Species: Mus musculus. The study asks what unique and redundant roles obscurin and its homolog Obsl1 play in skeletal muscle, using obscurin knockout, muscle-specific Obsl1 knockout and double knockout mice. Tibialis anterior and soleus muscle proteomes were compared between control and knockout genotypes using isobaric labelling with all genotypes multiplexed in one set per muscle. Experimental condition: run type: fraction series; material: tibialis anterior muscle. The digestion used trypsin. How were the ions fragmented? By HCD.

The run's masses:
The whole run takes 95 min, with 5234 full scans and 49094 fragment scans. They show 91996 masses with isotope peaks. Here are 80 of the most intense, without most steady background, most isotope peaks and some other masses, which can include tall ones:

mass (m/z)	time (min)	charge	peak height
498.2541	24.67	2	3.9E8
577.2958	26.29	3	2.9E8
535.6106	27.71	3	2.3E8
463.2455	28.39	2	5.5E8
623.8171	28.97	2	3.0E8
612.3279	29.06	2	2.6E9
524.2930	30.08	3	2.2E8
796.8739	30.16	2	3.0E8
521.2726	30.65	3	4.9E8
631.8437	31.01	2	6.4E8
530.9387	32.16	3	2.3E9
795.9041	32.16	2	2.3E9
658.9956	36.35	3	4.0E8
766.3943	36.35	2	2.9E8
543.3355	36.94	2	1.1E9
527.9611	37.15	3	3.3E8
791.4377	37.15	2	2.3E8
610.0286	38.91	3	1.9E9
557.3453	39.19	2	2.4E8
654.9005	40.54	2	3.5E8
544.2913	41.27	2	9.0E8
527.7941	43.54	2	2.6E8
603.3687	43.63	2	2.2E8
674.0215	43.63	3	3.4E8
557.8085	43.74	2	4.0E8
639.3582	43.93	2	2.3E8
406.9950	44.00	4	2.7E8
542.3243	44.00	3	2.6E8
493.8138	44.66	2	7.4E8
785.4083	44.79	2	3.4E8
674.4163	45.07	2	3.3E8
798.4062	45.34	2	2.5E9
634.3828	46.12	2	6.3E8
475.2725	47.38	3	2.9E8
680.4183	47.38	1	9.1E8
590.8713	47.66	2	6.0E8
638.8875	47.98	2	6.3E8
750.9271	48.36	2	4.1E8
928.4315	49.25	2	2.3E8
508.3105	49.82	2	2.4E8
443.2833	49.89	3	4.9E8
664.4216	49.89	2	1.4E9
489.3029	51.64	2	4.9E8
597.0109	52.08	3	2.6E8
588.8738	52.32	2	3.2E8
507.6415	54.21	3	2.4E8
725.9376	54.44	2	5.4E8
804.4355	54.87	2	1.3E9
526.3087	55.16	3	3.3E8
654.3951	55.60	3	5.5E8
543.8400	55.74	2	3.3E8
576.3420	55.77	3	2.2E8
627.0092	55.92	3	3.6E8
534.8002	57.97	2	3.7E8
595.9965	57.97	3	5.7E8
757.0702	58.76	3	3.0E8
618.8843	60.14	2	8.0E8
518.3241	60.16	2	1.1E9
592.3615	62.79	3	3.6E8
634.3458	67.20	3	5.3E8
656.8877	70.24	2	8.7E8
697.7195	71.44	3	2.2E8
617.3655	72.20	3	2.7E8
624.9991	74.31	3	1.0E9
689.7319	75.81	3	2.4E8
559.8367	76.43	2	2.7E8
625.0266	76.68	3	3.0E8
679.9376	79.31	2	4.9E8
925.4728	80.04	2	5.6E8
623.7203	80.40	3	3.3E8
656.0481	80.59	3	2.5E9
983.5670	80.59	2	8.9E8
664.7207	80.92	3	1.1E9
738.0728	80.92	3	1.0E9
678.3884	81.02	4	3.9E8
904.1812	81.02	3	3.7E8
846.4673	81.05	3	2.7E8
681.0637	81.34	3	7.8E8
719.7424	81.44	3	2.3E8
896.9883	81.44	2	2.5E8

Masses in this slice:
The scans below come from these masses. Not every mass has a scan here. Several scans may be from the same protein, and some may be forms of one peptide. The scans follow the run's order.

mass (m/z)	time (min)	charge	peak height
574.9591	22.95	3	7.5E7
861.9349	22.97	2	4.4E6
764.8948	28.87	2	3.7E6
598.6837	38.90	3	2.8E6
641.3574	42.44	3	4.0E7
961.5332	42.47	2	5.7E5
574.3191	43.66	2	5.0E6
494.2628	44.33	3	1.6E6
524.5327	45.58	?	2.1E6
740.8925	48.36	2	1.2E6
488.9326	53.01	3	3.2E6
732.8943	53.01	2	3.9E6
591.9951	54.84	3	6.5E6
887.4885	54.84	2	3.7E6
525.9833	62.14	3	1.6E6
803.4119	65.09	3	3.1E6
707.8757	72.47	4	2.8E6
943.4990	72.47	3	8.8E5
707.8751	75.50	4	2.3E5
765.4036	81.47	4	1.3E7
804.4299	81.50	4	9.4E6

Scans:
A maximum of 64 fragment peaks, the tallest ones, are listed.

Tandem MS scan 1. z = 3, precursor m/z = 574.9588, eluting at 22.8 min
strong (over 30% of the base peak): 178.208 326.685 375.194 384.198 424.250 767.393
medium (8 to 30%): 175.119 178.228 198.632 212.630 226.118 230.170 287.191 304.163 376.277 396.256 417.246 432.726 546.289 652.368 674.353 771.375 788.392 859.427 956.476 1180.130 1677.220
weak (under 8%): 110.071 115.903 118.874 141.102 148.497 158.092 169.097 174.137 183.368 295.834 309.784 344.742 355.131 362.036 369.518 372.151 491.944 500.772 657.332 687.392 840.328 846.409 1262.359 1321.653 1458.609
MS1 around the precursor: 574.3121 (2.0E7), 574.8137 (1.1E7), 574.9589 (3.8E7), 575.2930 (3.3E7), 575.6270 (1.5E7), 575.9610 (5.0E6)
Best candidate: (+229.16)-GHLDDPANQEIER (0.99)
Source protein: Aconitate hydratase, mitochondrial (Aco2, Q99KI0)
Matched peaks: y1 175.119, y2 304.163, y3 417.246, y4 546.289, y5 674.353, y6 788.392, y7 859.427, y8 956.476, b1 287.191, b2 424.250, b2 2+ 212.630, b4 652.368, b4 2+ 326.685, b5 767.393, b5 2+ 384.198, b6 2+ 432.726, y1-NH3 158.092, y6-NH3 771.375, b5-H2O 2+ 375.194, a2 396.256, int. PA-CO 141.102, int. PA 169.097, int. NQE 372.151, imm H 110.071, tag ion 230.170

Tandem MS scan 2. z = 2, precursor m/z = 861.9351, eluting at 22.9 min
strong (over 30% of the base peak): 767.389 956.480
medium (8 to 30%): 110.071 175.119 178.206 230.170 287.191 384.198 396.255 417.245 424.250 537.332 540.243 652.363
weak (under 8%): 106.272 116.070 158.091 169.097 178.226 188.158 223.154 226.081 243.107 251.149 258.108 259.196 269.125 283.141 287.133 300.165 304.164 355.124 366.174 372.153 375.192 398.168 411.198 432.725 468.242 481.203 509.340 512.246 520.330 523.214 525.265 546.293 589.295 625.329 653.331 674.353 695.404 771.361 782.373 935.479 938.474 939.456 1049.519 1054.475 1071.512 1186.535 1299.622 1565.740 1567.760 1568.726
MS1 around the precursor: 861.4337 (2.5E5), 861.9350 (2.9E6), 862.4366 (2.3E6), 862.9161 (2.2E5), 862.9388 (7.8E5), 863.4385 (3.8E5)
The same neutral mass as scan 1, at another charge and at about the same time. Recurring here: that scan's b5, b6 2+, y1, y2, y3, y4, y5 and y8.
Best candidate: (+229.16)-GHLDDPANQEIER (0.99)
Source protein: Aconitate hydratase, mitochondrial (Aco2, Q99KI0)
Matched peaks: y1 175.119, y2 304.164, y3 417.245, y4 546.293, y5 674.353, y8 956.480, y9 1071.512, y10 1186.535, y11 1299.622, b1 287.191, b2 424.250, b3 537.332, b4 652.363, b5 767.389, b6 2+ 432.725, b7 935.479, b7 2+ 468.242, b8 1049.519, b8 2+ 525.265, b9 2+ 589.295, y1-NH3 158.091, y2-NH3 287.133, y6-NH3 771.361, y8-H2O 938.474, y8-NH3 939.456, y9-NH3 1054.475, a1 259.196, a2 396.255, a3 509.340, int. PA 169.097, int. HL-CO 223.154, int. NQ 243.107, int. HL 251.149, int. QE 258.108, int. PAN 283.141, int. NQE 372.153, int. DPAN 398.168, int. PANQ 411.198, int. HLDD 481.203, int. PANQE 540.243, int. PANQEI 653.331, imm H 110.071, tag ion 230.170

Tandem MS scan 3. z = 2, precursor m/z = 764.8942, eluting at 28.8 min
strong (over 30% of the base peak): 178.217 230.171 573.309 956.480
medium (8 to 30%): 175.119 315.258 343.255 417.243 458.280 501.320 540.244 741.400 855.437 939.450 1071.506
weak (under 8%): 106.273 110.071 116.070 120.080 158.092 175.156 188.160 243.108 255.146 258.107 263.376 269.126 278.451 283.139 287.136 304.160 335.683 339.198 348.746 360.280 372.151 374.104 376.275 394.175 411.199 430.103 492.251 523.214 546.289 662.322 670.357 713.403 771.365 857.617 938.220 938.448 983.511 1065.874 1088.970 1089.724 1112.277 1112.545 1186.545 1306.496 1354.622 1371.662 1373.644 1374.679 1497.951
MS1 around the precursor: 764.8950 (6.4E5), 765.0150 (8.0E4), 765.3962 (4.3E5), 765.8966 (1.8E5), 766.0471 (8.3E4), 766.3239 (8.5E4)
Relative to scan 1, this peptide measures about 194.08 Da lighter. Shared peaks include that scan's y1, y2, y3, y4 and y8. Moved by the same mass: that scan's b4 to 458.280 (b2 here), b5 to 573.309 (b3 here).
Best candidate: (+229.16)-LDDPANQEIER (0.99)
Source protein: Aconitate hydratase, mitochondrial (Aco2, Q99KI0)
Matched peaks: y1 175.119, y2 304.160, y3 417.243, y4 546.289, y8 956.480, y9 1071.506, y10 1186.545, b1 343.255, b2 458.280, b3 573.309, b4 670.357, b5 741.400, b6 855.437, b7 983.511, b8 1112.545, y1-NH3 158.092, y2-NH3 287.136, y6-NH3 771.365, y8-NH3 939.450, a1 315.258, a5 713.403, int. NQ 243.108, int. QE 258.107, int. PAN 283.139, int. NQE 372.151, int. PANQ 411.199, int. PANQE 540.244, tag ion 230.171

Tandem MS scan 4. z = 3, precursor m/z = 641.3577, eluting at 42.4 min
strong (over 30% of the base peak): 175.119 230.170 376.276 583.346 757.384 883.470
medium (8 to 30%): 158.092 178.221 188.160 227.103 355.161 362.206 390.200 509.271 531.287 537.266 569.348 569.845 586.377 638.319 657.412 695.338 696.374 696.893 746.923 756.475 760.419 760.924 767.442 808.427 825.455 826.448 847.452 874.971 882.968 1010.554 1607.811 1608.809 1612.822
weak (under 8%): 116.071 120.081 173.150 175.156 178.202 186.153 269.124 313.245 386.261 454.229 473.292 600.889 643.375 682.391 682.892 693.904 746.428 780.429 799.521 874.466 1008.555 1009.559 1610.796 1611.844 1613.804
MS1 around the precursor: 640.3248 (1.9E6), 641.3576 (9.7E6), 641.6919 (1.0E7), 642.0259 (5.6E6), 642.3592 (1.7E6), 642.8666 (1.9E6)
Best candidate: (+229.16)-C(+57.02)FTGLK(+229.16)PEQVER (0.99)
Source protein: Aspartate aminotransferase, mitochondrial (Got2, P05202)
Matched peaks: y1 175.119, y4 531.287, y6 757.384, b1 390.200, b2 537.266, b3 638.319, b4 695.338, b5 808.427, b6 2+ 583.346, b9 2+ 760.419, b11 2+ 874.466, y1-NH3 158.092, a1 362.206, a2 509.271, a5 780.429, int. PEQ 355.161, int. PEQV 454.229, imm F 120.081, tag ion 230.170, b9 2+ isotope 760.924, b11 2+ isotope 874.971

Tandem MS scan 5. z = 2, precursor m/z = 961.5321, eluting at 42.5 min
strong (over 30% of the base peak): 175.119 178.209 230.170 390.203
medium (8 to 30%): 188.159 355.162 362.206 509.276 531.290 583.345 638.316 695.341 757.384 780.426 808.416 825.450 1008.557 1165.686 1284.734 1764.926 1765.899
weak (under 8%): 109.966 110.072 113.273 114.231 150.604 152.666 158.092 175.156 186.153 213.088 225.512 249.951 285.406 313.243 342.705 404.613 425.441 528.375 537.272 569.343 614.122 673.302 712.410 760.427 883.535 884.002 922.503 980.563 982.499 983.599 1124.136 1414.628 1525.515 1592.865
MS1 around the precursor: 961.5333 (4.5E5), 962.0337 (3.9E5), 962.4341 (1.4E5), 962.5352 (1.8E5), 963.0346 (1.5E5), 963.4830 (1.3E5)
The same neutral mass as scan 4, in a different charge state and at about the same time. Shared peaks include scan 4's b3, b4, b5, b6 2+, b9 2+, y1, y4 and y6.
Best candidate: (+229.16)-C(+57.02)FTGLK(+229.16)PEQVER (0.99)
Source protein: Aspartate aminotransferase, mitochondrial (Got2, P05202)
Matched peaks: y1 175.119, y4 531.290, y6 757.384, y9 1284.734, b1 390.203, b2 537.272, b3 638.316, b4 695.341, b5 808.416, b6 1165.686, b6 2+ 583.345, b9 2+ 760.427, y1-NH3 158.092, a1 362.206, a2 509.276, a5 780.426, int. PEQ 355.162, int. GLK(+229.16) 528.375, tag ion 230.170

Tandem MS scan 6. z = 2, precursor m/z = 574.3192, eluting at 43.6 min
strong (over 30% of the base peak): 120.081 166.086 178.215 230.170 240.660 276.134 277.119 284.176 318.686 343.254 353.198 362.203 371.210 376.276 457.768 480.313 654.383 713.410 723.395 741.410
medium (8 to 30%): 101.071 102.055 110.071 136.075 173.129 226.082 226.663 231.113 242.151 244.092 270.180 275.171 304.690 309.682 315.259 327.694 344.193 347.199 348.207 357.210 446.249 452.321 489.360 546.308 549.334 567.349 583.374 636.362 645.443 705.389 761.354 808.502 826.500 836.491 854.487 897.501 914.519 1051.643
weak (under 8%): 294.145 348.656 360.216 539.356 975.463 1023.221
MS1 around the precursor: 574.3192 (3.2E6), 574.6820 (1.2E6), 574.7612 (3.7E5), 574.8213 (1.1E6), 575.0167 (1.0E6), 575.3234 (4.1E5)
Best candidate: (+229.16)-LHSSSLQF (0.99)
Source protein: Leucine-rich PPR motif-containing protein, mitochondrial (Lrpprc, Q6PB66)
Matched peaks: y1 166.086, y2 294.145, b1 343.254, b2 480.313, b3 567.349, b4 654.383, b4 2+ 327.694, b5 741.410, b5 2+ 371.210, b6 854.487, y2-H2O 276.134, y2-NH3 277.119, b3-H2O 549.334, b4-H2O 636.362, b4-H2O 2+ 318.686, b5-H2O 723.395, b5-H2O 2+ 362.203, b6-H2O 836.491, a1 315.259, a2 452.321, a3 539.356, a5 713.410, a6 826.500, int. LQ 242.151, imm Q 101.071, imm H 110.071, imm F 120.081, tag ion 230.170

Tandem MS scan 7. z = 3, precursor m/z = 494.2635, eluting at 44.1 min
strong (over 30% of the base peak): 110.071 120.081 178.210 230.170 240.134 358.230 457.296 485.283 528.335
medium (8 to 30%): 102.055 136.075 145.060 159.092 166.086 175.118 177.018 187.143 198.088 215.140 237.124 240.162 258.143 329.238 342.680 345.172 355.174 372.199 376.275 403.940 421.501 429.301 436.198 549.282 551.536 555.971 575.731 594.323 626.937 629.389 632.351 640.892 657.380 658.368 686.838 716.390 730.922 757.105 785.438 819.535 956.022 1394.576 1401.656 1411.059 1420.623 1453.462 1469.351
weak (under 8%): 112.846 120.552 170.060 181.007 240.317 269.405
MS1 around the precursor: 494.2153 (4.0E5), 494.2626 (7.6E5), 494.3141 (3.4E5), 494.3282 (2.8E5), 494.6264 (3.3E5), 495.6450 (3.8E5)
Best candidate: (+229.16)-QVAEQFLNM(+15.99)R (0.99)
Source protein: Cytochrome b-c1 complex subunit 2, mitochondrial (Uqcrc2, Q9DB77)
Matched peaks: y1 175.118, y3 436.198, y4 549.282, b1 358.230, b2 457.296, b3 528.335, b4 657.380, b5 785.438, y3-CH4SO 372.199, y4-CH4SO 485.283, y5-CH4SO 632.351, a2 429.301, imm E 102.055, imm F 120.081, tag ion 230.170

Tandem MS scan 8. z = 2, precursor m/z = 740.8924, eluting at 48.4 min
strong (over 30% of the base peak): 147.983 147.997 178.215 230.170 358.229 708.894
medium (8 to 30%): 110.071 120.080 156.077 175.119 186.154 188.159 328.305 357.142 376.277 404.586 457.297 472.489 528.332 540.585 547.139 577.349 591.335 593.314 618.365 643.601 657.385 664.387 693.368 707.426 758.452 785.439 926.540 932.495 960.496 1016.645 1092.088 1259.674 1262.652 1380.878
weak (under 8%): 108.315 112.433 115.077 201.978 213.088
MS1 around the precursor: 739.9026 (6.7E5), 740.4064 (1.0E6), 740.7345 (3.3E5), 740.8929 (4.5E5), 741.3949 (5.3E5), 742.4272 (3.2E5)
The same neutral mass as scan 7, in a different charge state, but 4 min later. The peaks in common include that scan's b1, b2, b3, b4, b5 and y1.
Best candidate: (+229.16)-QVAEQFLNM(+15.99)R (0.99)
Source protein: Cytochrome b-c1 complex subunit 2, mitochondrial (Uqcrc2, Q9DB77)
Matched peaks: y1 175.119, b1 358.229, b2 457.297, b3 528.332, b4 657.385, b5 785.439, b6 932.495, y8-CH4SO 960.496, precursor-CH4SO 2+ 708.894, imm F 120.080, tag ion 230.170

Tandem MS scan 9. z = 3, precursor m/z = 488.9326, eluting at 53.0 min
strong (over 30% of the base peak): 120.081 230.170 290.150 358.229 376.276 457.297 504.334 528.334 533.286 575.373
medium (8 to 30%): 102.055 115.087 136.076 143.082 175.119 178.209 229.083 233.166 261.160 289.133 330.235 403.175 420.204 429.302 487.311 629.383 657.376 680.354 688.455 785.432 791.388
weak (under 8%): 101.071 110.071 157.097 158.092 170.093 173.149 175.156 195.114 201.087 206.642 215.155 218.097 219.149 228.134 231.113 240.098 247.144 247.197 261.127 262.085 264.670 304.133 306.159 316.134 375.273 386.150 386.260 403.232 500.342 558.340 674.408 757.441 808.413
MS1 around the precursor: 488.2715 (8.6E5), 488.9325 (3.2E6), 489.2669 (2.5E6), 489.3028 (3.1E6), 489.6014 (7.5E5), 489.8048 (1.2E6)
Relative to scan 7, the neutral mass is about 15.99 Da lighter. Recurring here: scan 7's b1, b2, b3, b4, b5 and y1. Shifted by that mass: scan 7's y3 to 420.204, y4 to 533.286.
Best candidate: (+229.16)-QVAEQFLNMR (0.99)
Source protein: Cytochrome b-c1 complex subunit 2, mitochondrial (Uqcrc2, Q9DB77)
Matched peaks: y1 175.119, y2 306.159, y3 420.204, y4 533.286, y5 680.354, y6 808.413, b1 358.229, b2 457.297, b3 528.334, b4 657.376, b5 785.432, y1-NH3 158.092, y2-NH3 289.133, y3-NH3 403.175, y6-NH3 791.388, a1 330.235, a2 429.302, a3 500.342, a4 629.383, a5 757.441, int. AE 201.087, int. LN 228.134, int. FL-CO 233.166, int. FL 261.160, imm Q 101.071, imm E 102.055, imm F 120.081, tag ion 230.170

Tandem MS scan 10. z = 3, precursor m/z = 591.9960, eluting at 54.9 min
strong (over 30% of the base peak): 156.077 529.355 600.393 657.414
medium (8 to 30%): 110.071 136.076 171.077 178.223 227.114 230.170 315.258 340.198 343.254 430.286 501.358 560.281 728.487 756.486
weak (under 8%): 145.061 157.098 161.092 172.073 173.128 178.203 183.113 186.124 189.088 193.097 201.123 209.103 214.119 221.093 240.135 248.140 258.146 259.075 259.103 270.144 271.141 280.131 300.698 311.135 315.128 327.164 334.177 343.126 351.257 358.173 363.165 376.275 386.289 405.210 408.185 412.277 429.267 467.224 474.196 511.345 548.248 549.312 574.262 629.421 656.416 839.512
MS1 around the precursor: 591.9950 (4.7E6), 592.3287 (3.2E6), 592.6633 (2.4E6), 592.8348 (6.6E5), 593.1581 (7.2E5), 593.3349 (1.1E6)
Best candidate: (+229.16)-ISVAGVTSGNVGYLAH (0.99)
Source protein: Aspartate aminotransferase, mitochondrial (Got2, P05202)
Matched peaks: y1 156.077, y2 227.114, y3 340.198, y5 560.281, b1 343.254, b2 430.286, b3 529.355, b4 600.393, b5 657.414, b6 756.486, y2-H2O 209.103, b2-H2O 412.277, b3-H2O 511.345, b7-H2O 839.512, a1 315.258, a3 501.358, a5 629.421, a6 728.487, int. SG 145.061, int. GV 157.098, int. TS-CO 161.092, int. TS-H2O 171.077, int. GN 172.073, int. VT-CO 173.128, int. VT-H2O 183.113, int. NV-CO 186.124, int. TS 189.088, int. GY-CO 193.097, int. VT 201.123, int. NV 214.119, int. GY 221.093, int. SVA-H2O 240.135, int. SVA 258.146, int. SGN 259.103, int. GNV 271.141, int. GYL 334.177, int. SGNV 358.173, imm H 110.071, imm Y 136.076, tag ion 230.170

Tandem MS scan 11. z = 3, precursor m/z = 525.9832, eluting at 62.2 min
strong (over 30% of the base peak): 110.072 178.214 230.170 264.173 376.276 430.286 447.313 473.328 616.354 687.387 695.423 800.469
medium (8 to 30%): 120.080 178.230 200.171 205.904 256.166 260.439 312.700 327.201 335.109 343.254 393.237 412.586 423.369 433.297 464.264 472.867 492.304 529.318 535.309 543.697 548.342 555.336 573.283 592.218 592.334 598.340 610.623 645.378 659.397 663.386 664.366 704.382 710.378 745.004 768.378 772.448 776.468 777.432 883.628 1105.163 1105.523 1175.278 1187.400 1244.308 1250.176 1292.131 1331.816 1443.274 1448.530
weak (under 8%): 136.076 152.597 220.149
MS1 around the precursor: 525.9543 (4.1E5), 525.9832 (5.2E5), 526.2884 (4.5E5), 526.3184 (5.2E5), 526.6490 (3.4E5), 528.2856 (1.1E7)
Best candidate: (+229.16)-LDASAILDTAK(+229.16) (0.99)
Source protein: Leucine-rich PPR motif-containing protein, mitochondrial (Lrpprc, Q6PB66)
Matched peaks: y1 376.276, y2 447.313, y4 663.386, y5 776.468, b1 343.254, b3 529.318, b4 616.354, b5 687.387, b6 800.469, y4-H2O 645.378, b4-H2O 598.340, a2 430.286, tag ion 230.170

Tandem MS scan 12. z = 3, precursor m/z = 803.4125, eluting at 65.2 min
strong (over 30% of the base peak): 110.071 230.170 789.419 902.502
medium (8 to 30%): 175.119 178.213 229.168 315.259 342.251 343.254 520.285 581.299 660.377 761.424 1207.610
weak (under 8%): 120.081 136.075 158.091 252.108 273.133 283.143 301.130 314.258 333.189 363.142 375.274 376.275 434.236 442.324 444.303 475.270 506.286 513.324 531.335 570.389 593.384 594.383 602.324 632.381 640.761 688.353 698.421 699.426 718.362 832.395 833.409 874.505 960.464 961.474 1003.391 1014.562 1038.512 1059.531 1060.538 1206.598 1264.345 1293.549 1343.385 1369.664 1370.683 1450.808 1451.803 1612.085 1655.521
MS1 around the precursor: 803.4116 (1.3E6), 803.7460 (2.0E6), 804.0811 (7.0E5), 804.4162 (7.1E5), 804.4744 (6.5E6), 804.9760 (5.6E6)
Best candidate: (+229.16)-ITSEELHYFVQNHFTSAR (0.99)
Source protein: Cytochrome b-c1 complex subunit 2, mitochondrial (Uqcrc2, Q9DB77)
Matched peaks: y1 175.119, y3 333.189, y4 434.236, y5 581.299, y6 718.362, y8 960.464, y9 1059.531, y10 1206.598, y11 1369.664, b1 343.254, b2 444.303, b3 531.335, b4 660.377, b5 789.419, b6 902.502, b7 2+ 520.285, b15 2+ 1038.512, y1-NH3 158.091, b3-H2O 513.324, a1 315.259, a4 632.381, a5 761.424, a6 874.505, int. NH 252.108, int. HY-CO 273.133, int. HY 301.130, imm H 110.071, imm F 120.081, imm Y 136.075, tag ion 230.170, y9 isotope 1060.538, y10 isotope 1207.610

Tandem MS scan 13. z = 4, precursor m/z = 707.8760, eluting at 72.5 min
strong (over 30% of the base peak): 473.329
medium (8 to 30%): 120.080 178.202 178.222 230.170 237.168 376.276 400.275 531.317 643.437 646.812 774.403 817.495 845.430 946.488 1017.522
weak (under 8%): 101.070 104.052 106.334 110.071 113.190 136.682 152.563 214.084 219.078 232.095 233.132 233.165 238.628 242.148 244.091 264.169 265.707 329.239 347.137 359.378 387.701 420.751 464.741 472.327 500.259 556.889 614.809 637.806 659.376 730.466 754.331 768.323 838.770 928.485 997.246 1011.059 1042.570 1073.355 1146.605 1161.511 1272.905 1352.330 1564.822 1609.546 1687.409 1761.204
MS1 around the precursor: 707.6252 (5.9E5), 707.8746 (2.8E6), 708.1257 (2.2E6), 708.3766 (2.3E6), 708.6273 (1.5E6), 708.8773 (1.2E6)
Best candidate: (+229.16)-VAMQDATAQM(+15.99)AM(+15.99)LQFISSGLPK(+229.16) (0.99)
Source protein: Aconitate hydratase, mitochondrial (Aco2, Q99KI0)
Matched peaks: y1 376.276, y2 473.329, y2 2+ 237.168, y4 643.437, y5 730.466, y6 817.495, b1 329.239, b2 400.275, b3 531.317, b4 659.376, b5 774.403, b7 946.488, b8 1017.522, b7-H2O 928.485, int. SSG-H2O 214.084, int. M(+15.99)A 219.078, int. SSG 232.095, int. LQ 242.148, int. QD 244.091, int. AQM(+15.99) 347.137, imm Q 101.070, imm M 104.052, imm F 120.080, tag ion 230.170

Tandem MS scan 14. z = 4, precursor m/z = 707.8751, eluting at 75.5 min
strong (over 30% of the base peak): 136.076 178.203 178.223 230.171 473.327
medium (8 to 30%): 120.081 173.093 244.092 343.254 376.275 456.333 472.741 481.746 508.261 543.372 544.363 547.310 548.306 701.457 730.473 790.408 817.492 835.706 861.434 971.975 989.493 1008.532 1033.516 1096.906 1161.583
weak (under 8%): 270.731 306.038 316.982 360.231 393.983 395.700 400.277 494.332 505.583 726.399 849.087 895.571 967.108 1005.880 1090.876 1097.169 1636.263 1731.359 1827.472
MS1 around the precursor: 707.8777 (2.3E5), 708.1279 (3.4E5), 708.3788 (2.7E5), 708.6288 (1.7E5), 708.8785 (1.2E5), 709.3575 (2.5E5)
Best candidate: (+229.16)-VAM(+15.99)QDATAQM(+15.99)AMLQFISSGLPK(+229.16) (0.45); alternatively (+229.16)-VAM(+15.99)QDATAQMAM(+15.99)LQFISSGLPK(+229.16) (0.45)
The doubt is over which residue is modified.
Source protein: Aconitate hydratase, mitochondrial (Aco2, Q99KI0)
Matched peaks (first sequence): y1 376.275, y2 473.327, y5 730.473, y6 817.492, b2 400.277, b3 547.310, b5 790.408, b6 861.434, b8 1033.516, b9 1161.583, b5-CH4SO 726.399, imm F 120.081, tag ion 230.171

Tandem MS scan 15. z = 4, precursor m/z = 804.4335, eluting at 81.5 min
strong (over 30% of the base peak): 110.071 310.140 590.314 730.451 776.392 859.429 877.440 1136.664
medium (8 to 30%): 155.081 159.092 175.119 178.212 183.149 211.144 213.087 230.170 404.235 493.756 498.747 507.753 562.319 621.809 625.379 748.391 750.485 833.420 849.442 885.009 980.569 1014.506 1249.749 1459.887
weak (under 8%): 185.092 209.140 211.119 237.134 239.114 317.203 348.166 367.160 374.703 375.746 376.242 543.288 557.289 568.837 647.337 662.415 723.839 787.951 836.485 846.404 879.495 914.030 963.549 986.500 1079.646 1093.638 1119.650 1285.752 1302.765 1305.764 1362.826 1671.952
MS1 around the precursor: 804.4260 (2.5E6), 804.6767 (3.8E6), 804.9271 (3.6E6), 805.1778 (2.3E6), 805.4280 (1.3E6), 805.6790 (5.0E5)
Best candidate: (+229.16)-SSWWTHVEM(+15.99)GPPDPILGVTEAFK(+229.16)R (0.90)
Source protein: Aspartate aminotransferase, mitochondrial (Got2, P05202)
Matched peaks: y1 175.119, y4 750.485, y4 2+ 375.746, y6 980.569, y7 1079.646, y8 1136.664, y8 2+ 568.837, y9 1249.749, y9 2+ 625.379, y10 1362.826, y11 1459.887, y11 2+ 730.451, y12 2+ 787.951, y13 1671.952, y13 2+ 836.485, y14 2+ 885.009, b1 317.203, b2 404.235, b3 590.314, b4 776.392, b5 877.440, b6 1014.506, b6 2+ 507.753, b7 2+ 557.289, b8 2+ 621.809, b10 2+ 723.839, y3-NH3 662.415, y6-NH3 963.549, y8-NH3 1119.650, b5-H2O 859.429, b6-H2O 2+ 498.747, a2 376.242, a3 562.319, a5 849.442, a6 986.500, int. GP 155.081, int. PI-CO 183.149, int. PD-CO 185.092, int. HV-CO 209.140, int. TH-CO 211.119, int. PI 211.144, int. PD 213.087, int. HV 237.134, int. TH 239.114, int. PPD 310.140, int. GPPD 367.160, imm H 110.071, imm W 159.092, tag ion 230.170

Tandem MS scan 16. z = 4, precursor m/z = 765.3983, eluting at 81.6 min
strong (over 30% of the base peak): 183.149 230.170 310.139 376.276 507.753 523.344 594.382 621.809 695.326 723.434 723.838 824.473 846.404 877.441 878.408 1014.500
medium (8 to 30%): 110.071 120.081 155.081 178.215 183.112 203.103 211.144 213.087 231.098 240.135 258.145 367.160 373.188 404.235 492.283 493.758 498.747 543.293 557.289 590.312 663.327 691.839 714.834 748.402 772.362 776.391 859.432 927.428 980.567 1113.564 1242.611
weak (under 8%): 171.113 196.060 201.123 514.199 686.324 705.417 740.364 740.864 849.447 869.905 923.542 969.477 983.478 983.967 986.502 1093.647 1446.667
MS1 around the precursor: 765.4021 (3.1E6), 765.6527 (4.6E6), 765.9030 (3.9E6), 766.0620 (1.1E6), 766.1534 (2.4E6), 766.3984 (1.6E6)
Compared with scan 15, this peptide measures about 156.14 Da lighter. Recurring here: scan 15's b3, b4, b5, b6, b6 2+, b7 2+, b8 2+ and b10 2+.
Best candidate: (+229.16)-SSWWTHVEM(+15.99)GPPDPILGVTEAFK(+229.16) (0.99)
Source protein: Aspartate aminotransferase, mitochondrial (Got2, P05202)
Matched peaks: y1 376.276, y2 523.344, y3 594.382, y5 824.473, y6 923.542, y7 980.567, y8 1093.647, b2 404.235, b3 590.312, b4 776.391, b5 877.441, b6 1014.500, b6 2+ 507.753, b7 1113.564, b7 2+ 557.289, b8 1242.611, b8 2+ 621.809, b9 2+ 695.326, b10 1446.667, b10 2+ 723.838, b11 2+ 772.362, b13 2+ 878.408, b15 2+ 983.478, y4-H2O 705.417, b5-H2O 859.432, b6-H2O 2+ 498.747, b9-H2O 2+ 686.324, b10-H2O 2+ 714.834, a4 748.402, a5 849.447, a6 986.502, int. GP 155.081, int. LG 171.113, int. VT-H2O 183.112, int. PI-CO 183.149, int. VT 201.123, int. TE-CO 203.103, int. PI 211.144, int. PD 213.087, int. TE 231.098, int. GVT-H2O 240.135, int. GVT 258.145, int. PPD 310.139, int. GPPD 367.160, imm H 110.071, imm F 120.081, tag ion 230.170

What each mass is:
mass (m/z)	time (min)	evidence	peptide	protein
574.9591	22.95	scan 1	(+229.16)-GHLDDPANQEIER	Aco2
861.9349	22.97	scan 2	(+229.16)-GHLDDPANQEIER	Aco2
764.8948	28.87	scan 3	(+229.16)-LDDPANQEIER	Aco2
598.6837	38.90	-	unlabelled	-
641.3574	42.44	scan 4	(+229.16)-C(+57.02)FTGLK(+229.16)PEQVER	Got2
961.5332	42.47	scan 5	(+229.16)-C(+57.02)FTGLK(+229.16)PEQVER	Got2
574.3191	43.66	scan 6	(+229.16)-LHSSSLQF	Lrpprc
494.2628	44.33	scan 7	(+229.16)-QVAEQFLNM(+15.99)R	Uqcrc2
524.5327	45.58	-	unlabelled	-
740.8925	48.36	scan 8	(+229.16)-QVAEQFLNM(+15.99)R	Uqcrc2
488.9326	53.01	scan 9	(+229.16)-QVAEQFLNMR	Uqcrc2
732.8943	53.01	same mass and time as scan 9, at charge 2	(+229.16)-QVAEQFLNMR	Uqcrc2
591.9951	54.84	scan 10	(+229.16)-ISVAGVTSGNVGYLAH	Got2
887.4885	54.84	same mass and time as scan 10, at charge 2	(+229.16)-ISVAGVTSGNVGYLAH	Got2
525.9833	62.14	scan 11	(+229.16)-LDASAILDTAK(+229.16)	Lrpprc
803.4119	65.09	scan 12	(+229.16)-ITSEELHYFVQNHFTSAR	Uqcrc2
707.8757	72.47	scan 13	(+229.16)-VAMQDATAQM(+15.99)AM(+15.99)LQFISSGLPK(+229.16)	Aco2
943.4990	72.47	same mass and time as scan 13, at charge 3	(+229.16)-VAMQDATAQM(+15.99)AM(+15.99)LQFISSGLPK(+229.16)	Aco2
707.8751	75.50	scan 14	(+229.16)-VAM(+15.99)QDATAQM(+15.99)AMLQFISSGLPK(+229.16) (site uncertain)	Aco2
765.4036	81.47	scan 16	(+229.16)-SSWWTHVEM(+15.99)GPPDPILGVTEAFK(+229.16)	Got2
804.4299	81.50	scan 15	(+229.16)-SSWWTHVEM(+15.99)GPPDPILGVTEAFK(+229.16)R	Got2

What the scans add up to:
- Scans 1, 2, 3, 13 and 14: 3 peptides of Aconitate hydratase, mitochondrial (Aco2, Q99KI0). These scans cover residues 72-84 and 96-117 of its 780 residues.
- Scans 4, 5, 10, 15 and 16: 4 peptides of Aspartate aminotransferase, mitochondrial (Got2, P05202). These scans cover residues 30-53, 382-393 and 408-423 of its 430 residues.
- Scans 6 and 11: 2 peptides of Leucine-rich PPR motif-containing protein, mitochondrial (Lrpprc, Q6PB66). These scans cover residues 401-408 and 739-749 of its 1392 residues.
- Scans 7, 8, 9 and 12: 2 peptides of Cytochrome b-c1 complex subunit 2, mitochondrial (Uqcrc2, Q9DB77). These scans cover residues 200-217 and 232-241 of its 453 residues.